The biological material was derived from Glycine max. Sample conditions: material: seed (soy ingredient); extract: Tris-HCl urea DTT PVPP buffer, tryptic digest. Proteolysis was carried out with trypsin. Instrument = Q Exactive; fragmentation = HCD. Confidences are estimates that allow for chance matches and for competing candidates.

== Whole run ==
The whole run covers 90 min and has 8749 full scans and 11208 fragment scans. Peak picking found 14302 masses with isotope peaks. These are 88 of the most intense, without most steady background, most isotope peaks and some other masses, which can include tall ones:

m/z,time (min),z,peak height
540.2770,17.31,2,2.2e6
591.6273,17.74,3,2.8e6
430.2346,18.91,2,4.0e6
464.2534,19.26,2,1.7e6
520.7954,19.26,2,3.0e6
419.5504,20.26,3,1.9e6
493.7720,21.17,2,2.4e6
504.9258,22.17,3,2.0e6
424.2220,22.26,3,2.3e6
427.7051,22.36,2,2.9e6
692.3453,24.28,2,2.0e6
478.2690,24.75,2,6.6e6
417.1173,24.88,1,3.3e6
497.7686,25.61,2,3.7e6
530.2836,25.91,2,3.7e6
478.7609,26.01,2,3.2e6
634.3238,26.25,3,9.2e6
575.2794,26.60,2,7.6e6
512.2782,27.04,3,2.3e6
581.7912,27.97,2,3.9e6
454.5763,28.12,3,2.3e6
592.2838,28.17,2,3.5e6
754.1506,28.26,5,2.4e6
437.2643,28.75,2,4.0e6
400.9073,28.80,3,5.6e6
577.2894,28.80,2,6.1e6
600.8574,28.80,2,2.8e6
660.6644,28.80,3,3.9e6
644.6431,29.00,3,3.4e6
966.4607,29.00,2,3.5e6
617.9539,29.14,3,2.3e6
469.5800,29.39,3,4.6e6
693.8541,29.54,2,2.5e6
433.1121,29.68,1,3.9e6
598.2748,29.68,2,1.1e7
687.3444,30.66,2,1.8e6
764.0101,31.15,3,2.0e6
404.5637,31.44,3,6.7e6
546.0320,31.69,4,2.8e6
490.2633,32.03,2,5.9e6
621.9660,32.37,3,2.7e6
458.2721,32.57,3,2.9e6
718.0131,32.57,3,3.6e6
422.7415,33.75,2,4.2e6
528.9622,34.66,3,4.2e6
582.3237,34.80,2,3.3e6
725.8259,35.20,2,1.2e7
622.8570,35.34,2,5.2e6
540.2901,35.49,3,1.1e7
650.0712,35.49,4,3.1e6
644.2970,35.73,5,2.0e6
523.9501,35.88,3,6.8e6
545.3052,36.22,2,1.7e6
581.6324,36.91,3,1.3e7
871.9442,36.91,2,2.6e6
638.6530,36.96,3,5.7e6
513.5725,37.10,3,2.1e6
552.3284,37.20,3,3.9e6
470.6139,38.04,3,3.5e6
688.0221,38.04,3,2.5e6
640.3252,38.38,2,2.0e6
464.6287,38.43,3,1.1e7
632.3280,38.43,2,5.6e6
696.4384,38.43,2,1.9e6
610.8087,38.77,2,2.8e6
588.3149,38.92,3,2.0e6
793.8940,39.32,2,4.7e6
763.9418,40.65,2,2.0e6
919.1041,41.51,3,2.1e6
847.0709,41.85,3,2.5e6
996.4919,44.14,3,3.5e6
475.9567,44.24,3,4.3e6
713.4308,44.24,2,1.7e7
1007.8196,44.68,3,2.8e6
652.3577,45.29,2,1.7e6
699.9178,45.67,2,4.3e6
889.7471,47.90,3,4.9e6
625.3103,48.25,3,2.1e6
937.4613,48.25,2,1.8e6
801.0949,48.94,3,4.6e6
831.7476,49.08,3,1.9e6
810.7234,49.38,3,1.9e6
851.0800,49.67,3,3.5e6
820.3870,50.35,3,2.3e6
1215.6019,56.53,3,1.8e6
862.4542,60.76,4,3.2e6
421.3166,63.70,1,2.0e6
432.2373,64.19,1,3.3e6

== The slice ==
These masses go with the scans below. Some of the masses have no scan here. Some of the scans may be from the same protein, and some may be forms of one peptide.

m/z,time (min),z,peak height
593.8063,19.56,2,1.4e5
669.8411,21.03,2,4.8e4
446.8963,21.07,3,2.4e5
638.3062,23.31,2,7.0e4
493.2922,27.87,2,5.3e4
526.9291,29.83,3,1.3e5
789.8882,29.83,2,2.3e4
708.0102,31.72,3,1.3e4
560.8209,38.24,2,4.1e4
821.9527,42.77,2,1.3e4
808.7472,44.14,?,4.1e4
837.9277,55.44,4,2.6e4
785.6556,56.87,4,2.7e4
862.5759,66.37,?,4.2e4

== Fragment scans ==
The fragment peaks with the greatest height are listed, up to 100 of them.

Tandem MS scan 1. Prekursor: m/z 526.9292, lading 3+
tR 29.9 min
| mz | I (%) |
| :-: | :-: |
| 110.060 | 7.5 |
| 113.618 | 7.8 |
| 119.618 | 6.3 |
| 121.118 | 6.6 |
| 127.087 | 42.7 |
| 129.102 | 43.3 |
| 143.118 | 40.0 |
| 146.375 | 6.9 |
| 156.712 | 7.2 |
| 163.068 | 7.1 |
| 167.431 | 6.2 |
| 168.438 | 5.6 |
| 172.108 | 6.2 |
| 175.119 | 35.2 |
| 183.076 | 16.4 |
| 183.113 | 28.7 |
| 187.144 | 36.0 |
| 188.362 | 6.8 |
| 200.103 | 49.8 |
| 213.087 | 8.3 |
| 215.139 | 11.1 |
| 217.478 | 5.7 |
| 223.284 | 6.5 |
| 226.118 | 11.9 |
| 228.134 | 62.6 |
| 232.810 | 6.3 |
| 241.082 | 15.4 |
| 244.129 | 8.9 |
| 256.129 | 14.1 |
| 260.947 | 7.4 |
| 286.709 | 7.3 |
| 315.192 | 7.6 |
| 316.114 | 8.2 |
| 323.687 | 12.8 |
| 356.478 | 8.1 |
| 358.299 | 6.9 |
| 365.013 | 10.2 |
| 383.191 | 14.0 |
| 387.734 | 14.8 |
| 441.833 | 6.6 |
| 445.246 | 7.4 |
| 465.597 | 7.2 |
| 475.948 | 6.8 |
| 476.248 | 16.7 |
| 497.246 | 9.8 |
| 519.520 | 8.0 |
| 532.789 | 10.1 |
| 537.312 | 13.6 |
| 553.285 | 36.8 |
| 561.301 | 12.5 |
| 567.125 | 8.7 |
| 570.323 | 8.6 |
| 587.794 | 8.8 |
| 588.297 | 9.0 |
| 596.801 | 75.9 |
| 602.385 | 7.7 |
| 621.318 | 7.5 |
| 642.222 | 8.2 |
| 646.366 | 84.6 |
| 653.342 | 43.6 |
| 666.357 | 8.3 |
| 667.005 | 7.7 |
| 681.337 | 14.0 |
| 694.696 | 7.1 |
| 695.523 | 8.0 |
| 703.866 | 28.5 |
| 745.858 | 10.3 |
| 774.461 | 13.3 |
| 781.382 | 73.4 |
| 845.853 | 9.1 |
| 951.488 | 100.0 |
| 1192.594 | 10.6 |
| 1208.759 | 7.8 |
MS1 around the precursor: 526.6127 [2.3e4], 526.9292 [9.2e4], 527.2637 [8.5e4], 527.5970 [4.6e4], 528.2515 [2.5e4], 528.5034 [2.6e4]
Peak annotations:
y1 175.119
y4 537.312
y5 666.357
y6 781.382
y8 951.488
y8++ 476.248
y9++ 532.789
y10++ 561.301
b2 200.103
y12-H2O++ 681.337
y13-NH3++ 745.858
b2-NH3 183.076
a2 172.108
internal GIG 228.134
internal EEG 316.114
Hits:
  AQEEGIGIDESKFR (secure)

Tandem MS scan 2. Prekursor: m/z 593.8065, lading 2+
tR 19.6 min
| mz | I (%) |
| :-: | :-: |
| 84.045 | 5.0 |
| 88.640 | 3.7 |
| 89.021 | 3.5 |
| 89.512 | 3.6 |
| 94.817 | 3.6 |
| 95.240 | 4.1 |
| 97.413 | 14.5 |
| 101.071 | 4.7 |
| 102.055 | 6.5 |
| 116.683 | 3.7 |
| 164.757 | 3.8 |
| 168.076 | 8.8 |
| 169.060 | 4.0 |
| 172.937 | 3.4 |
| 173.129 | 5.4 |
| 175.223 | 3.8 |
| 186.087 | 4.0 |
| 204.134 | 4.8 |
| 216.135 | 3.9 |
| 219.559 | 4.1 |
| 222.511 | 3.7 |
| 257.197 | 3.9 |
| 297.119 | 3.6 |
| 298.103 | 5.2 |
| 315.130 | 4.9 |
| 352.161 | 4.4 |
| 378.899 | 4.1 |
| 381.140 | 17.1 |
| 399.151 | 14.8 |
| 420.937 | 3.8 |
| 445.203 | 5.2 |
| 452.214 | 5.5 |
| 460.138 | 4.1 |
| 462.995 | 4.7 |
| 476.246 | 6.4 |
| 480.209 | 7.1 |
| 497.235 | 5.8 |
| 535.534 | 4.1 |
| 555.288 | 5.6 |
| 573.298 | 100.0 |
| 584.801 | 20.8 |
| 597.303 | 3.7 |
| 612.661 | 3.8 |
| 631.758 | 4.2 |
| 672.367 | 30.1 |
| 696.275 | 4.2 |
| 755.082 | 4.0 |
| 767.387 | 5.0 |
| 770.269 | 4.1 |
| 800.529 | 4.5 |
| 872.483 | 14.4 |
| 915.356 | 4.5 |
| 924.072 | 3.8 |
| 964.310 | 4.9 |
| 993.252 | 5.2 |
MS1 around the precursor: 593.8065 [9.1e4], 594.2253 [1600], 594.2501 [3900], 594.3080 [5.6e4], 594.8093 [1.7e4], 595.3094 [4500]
Peak annotations:
y2 204.134
y6 476.246
y7 573.298
y8 672.367
y10 872.483
b2 186.087
b3 315.130
y7-H2O 555.288
b2-H2O 168.076
b2-NH3 169.060
b3-H2O 297.119
b3-NH3 298.103
b4-NH3 399.151
b5-H2O 497.235
a1 101.071
precursor-H2O++ 584.801
E-H2O immonium 84.045
E immonium 102.055
Hits:
  QGETVVPGGTGGK (secure)

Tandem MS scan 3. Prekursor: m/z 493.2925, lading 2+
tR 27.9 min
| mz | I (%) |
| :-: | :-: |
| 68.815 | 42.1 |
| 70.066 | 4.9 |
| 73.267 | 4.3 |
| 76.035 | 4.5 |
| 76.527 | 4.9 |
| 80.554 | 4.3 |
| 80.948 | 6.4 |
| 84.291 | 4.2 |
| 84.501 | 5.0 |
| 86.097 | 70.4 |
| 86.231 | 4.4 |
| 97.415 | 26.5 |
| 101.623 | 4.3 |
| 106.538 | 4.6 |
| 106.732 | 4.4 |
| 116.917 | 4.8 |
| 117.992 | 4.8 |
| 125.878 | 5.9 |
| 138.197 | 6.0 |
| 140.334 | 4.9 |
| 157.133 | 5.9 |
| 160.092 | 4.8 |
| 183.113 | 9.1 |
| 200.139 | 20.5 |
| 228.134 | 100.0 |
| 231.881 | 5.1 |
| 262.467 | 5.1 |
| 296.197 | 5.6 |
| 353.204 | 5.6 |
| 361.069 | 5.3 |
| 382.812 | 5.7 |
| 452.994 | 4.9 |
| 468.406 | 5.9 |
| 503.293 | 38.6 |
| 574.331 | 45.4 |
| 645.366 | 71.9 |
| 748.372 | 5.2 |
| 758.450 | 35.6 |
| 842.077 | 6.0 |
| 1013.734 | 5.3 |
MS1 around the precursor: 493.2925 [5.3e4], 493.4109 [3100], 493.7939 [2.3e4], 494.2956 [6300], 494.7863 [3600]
Peak annotations:
y5 503.293
y6 574.331
y7 645.366
y8 758.450
b2 228.134
a2 200.139
L/I immonium 86.097
Hits:
  LNIAAGTAVR (probable)

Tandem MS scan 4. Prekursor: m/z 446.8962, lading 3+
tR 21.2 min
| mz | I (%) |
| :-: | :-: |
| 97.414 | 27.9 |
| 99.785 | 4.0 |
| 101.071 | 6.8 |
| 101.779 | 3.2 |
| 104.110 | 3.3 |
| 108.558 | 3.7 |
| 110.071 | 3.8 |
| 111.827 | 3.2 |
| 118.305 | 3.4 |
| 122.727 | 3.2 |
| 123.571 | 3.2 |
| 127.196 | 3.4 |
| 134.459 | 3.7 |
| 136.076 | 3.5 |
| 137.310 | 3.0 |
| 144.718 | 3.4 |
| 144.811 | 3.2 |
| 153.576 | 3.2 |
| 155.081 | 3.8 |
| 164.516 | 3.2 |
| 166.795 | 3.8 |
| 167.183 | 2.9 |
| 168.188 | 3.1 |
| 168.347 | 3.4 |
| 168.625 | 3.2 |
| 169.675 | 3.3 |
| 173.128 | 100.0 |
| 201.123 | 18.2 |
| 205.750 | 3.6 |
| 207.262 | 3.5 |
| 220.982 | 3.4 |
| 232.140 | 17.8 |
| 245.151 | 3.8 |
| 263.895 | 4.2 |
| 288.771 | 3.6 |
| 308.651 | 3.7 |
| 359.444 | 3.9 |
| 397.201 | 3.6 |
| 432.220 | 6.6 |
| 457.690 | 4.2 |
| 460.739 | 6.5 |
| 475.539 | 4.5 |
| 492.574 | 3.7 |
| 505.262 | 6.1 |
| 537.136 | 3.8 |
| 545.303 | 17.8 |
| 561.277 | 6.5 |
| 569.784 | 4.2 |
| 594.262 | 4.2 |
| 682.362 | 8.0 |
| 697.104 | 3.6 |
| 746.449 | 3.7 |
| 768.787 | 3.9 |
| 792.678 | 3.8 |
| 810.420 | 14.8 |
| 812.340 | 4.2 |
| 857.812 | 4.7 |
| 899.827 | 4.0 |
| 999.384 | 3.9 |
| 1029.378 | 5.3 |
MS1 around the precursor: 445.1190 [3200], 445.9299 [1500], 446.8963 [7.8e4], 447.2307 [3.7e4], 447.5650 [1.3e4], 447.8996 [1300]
Peak annotations:
y2 232.140
y4 432.220
y5 545.303
y6 682.362
y7 810.420
y9++ 505.262
y10++ 569.784
b2 201.123
y7-NH3++ 397.201
y8-H2O++ 460.739
a2 173.128
Q immonium 101.071
H immonium 110.071
Hits:
  SLEAQQHLAEGR (secure)

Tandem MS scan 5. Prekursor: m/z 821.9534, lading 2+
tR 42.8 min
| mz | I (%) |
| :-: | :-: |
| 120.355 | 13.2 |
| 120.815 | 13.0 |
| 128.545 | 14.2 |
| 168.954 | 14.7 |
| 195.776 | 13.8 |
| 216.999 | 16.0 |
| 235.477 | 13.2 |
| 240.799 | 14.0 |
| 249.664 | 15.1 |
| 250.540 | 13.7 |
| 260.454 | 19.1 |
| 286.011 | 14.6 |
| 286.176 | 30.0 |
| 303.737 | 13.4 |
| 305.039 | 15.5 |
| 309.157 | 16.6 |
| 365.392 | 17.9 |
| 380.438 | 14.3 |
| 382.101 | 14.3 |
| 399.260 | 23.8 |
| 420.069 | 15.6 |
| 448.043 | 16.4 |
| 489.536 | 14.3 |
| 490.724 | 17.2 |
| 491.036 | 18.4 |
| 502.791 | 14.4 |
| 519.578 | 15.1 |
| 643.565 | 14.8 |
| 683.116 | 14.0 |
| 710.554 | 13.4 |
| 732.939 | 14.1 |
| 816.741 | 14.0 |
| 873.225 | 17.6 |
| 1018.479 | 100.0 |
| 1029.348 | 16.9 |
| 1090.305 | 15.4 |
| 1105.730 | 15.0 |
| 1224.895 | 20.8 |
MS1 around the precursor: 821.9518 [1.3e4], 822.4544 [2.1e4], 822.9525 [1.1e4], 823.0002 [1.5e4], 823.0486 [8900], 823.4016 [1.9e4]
Peak annotations:
b3 286.176
Hits:
  TLAAPRAATSFAVPNR (outside chance)

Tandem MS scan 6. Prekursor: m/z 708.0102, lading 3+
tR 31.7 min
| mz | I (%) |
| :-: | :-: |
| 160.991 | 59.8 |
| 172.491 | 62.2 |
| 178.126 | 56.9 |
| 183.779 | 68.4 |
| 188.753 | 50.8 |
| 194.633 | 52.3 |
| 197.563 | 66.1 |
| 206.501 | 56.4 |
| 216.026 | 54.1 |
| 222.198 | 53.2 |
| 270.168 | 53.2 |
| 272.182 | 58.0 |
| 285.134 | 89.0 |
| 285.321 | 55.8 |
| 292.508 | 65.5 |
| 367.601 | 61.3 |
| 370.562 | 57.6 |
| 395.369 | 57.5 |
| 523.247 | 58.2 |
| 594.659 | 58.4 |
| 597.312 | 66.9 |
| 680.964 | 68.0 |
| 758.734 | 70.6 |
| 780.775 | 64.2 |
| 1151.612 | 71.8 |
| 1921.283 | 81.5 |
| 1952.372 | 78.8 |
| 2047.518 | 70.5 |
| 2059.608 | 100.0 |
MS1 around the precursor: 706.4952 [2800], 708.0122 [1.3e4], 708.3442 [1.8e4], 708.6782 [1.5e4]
Peak annotations:
y9++ 597.312
b5++ 285.134
Hits:
  ERDPAC[Carbamidomethyl]ISYVHC[Carbamidomethyl]LLNFK (outside chance)

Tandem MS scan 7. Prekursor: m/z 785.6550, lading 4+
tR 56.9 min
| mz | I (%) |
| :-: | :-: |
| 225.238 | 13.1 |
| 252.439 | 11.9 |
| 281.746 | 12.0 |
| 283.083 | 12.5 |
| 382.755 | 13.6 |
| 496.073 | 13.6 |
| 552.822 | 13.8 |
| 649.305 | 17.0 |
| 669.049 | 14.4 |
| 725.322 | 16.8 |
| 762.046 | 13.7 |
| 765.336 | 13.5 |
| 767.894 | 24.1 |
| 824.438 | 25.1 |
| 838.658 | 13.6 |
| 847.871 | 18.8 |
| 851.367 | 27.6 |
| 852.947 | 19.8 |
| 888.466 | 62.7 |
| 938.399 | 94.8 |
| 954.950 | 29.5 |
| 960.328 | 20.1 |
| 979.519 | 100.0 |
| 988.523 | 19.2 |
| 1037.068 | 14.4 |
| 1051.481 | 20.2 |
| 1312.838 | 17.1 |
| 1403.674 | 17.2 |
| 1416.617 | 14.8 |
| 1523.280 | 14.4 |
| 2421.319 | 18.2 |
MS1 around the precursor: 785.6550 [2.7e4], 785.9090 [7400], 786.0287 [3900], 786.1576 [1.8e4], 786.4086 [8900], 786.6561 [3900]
Peak annotations:
y6 649.305
y8 851.367
y9 938.399
y10 1051.481
b14++ 767.894
b15++ 824.438
b16++ 852.947
b17++ 888.466
b19++ 988.523
b19-H2O++ 979.519
Hits:
  IREGTIAAEDILHDIGAISIISSDSQAMGR (probable)

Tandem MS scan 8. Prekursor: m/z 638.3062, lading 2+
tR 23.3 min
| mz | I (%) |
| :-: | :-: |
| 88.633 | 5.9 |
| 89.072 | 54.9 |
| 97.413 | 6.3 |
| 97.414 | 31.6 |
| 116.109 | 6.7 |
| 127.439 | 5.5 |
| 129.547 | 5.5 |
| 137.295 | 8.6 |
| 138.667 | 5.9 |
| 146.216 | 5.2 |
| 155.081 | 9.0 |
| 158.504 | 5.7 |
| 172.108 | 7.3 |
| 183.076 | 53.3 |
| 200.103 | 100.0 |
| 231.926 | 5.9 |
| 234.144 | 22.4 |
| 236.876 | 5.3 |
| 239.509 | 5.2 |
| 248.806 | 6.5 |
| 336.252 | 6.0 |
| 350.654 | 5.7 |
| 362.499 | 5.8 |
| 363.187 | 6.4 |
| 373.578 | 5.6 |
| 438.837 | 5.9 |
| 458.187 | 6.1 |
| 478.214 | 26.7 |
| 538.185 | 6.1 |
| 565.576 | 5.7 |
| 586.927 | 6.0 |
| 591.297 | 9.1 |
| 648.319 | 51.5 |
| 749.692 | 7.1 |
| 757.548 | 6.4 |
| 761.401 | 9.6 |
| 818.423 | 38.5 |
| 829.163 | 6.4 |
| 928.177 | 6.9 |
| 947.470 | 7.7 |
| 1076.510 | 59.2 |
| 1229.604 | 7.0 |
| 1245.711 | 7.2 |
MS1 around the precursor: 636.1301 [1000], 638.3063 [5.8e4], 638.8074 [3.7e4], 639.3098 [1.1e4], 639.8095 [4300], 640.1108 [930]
Against scan 1, this peptide measures about 303.17 Da lighter. Recurring here: that scan's b2. Moved by the same mass: scan 1's y4 to 234.144 (y2 here), y5 to 363.187 (y3 here), y6 to 478.214 (y4 here), y8 to 648.319 (y6 here).
Peak annotations:
y2 234.144
y3 363.187
y4 478.214
y5 591.297
y6 648.319
y7 761.401
y8 818.423
y9 947.470
y10 1076.510
b2 200.103
b4 458.187
b2-NH3 183.076
a2 172.108
Hits:
  AQEEGIGIDESK (secure)

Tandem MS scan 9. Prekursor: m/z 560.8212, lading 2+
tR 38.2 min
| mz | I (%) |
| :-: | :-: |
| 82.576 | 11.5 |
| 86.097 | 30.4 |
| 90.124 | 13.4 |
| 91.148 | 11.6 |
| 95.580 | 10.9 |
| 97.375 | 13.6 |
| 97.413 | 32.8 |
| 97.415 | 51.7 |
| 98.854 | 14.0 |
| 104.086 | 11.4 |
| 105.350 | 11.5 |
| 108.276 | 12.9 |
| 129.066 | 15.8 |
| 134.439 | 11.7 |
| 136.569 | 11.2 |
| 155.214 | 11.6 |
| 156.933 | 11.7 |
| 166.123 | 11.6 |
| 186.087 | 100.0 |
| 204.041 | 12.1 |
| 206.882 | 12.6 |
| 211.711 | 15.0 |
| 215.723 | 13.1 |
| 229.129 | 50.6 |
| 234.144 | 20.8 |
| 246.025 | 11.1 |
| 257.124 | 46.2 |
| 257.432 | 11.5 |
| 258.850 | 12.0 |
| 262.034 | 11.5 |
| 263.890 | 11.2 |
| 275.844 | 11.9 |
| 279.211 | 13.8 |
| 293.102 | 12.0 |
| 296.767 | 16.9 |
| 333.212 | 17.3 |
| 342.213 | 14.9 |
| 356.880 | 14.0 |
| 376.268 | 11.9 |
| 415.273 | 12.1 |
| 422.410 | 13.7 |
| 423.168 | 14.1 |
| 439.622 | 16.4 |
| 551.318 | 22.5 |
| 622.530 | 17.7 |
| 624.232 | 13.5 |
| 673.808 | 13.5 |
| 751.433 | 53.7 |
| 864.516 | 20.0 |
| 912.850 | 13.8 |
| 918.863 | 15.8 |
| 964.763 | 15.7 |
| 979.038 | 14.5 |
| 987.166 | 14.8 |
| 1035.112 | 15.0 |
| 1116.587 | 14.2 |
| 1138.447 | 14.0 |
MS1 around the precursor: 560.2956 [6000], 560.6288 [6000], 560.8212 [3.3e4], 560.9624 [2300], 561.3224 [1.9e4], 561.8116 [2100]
Peak annotations:
y2 234.144
y3 333.212
y5 551.318
y7 751.433
y8 864.516
b2 129.066
b3 186.087
b4 257.124
a4 229.129
L/I immonium 86.097
Hits:
  AGGALSIAFVSK (secure)

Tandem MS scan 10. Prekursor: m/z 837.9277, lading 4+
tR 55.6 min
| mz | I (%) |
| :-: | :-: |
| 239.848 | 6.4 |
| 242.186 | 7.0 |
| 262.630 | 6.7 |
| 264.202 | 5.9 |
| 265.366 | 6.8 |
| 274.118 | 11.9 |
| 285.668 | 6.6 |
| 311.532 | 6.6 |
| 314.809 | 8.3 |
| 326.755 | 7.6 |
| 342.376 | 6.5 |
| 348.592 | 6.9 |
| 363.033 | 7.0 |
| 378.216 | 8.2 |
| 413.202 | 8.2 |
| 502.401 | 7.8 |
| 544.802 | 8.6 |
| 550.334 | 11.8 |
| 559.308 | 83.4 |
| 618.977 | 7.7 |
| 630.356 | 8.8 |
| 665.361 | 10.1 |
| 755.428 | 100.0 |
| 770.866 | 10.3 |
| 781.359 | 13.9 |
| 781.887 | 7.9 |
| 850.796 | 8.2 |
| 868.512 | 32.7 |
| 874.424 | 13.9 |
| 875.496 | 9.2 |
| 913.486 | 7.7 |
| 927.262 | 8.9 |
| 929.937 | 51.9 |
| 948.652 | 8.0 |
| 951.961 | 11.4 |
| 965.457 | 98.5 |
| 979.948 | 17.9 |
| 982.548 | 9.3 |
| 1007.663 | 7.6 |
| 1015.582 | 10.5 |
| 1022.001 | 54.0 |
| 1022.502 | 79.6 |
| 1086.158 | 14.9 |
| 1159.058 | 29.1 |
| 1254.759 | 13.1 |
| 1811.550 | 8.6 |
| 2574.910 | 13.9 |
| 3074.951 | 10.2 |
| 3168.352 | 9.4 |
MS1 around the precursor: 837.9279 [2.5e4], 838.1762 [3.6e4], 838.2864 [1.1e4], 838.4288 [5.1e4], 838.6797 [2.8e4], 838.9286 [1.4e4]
Peak annotations:
y5 559.308
y7 755.428
y7++ 378.216
y8 868.512
y9 1015.582
b5 550.334
b6 665.361
b8 875.496
b17++ 929.937
b18++ 965.457
b19++ 1022.001
internal DPIS 413.202
b19++ iso1 1022.502
Hits:
  LVTVHDPISC[Carbamidomethyl]EHGDLGQALFGSFLPVPSLDK (probable)

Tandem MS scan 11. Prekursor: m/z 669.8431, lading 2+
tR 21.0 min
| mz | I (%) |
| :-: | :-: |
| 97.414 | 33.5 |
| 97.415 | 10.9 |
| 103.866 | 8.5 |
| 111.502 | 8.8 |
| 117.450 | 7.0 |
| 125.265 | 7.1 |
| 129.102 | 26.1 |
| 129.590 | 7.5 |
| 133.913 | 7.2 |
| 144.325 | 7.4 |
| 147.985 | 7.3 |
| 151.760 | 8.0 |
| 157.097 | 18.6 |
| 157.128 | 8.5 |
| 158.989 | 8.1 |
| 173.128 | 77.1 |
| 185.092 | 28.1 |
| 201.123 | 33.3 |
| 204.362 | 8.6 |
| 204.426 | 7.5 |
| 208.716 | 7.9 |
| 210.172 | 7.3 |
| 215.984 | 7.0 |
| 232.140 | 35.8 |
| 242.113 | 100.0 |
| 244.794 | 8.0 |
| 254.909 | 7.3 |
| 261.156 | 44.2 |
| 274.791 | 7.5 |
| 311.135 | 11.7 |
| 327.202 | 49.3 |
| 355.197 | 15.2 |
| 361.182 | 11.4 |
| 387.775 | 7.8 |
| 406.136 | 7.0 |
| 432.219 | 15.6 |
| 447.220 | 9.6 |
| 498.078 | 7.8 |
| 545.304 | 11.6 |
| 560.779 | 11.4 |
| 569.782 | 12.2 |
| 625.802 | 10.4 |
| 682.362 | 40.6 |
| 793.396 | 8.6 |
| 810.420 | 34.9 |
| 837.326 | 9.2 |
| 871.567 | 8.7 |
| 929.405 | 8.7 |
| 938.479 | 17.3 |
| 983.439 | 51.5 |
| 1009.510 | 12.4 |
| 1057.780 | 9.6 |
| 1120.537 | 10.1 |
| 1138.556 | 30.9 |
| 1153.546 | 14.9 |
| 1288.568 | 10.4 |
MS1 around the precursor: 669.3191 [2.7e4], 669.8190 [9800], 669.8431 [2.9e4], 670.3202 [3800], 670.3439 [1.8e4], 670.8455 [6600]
Same neutral mass as scan 4, at another charge and at about the same time. Shared peaks include that scan's b2, y2, y4, y5, y6, y7 and y10++.
Peak annotations:
y2 232.140
y3 361.182
y4 432.219
y5 545.304
y6 682.362
y7 810.420
y8 938.479
y9 1009.510
y10 1138.556
y10++ 569.782
b2 201.123
y7-NH3 793.396
y10-H2O 1120.537
y10-H2O++ 560.779
a2 173.128
Hits:
  SLEAQQHLAEGR (secure)
Further peaks fit a co-eluting peptide: SPGIYNSATADNK [z=2] - b2 185.092, b3 242.113, y2 261.156, b4 355.197, y4 447.220, y9 983.439, y11 1153.546

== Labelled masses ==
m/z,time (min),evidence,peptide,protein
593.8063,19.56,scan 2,QGETVVPGGTGGK,SLE2 (or a close relative)
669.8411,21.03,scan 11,SLEAQQHLAEGR,SLE2 (or a close relative)
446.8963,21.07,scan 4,SLEAQQHLAEGR,SLE2 (or a close relative)
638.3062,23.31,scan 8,AQEEGIGIDESK,SLE2
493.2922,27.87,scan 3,LNIAAGTAVR,EU4
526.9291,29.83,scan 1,AQEEGIGIDESKFR,SLE2
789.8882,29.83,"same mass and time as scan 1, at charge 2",AQEEGIGIDESKFR,SLE2
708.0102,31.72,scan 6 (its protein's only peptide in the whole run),ERDPAC[Carbamidomethyl]ISYVHC[Carbamidomethyl]LLNFK (only a guess),"SAT1, if the peptide is right (rests on one peptide)"
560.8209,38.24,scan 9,AGGALSIAFVSK,EU4
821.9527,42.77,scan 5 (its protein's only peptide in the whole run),TLAAPRAATSFAVPNR (only a guess),"Prostaglandin E synthase 2 (I1L462), if the peptide is right (rests on one peptide)"
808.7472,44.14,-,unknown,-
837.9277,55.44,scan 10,LVTVHDPISC[Carbamidomethyl]EHGDLGQALFGSFLPVPSLDK,EU4
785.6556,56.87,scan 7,IREGTIAAEDILHDIGAISIISSDSQAMGR,EU4
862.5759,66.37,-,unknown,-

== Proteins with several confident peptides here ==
- Scans 1, 2, 4, 8 and 11: 4 peptides of Protein SLE2 (SLE2, I1JLC8). These scans cover residues 17-41 and 77-90 of its 105 residues. 2 of the peptides could also come from a close relative.
- Scans 3, 7, 9 and 10: 4 peptides of Urease (EU4, I1K3K3). These scans cover residues 93-123, 192-201, 609-638 and 755-766 of its 839 residues.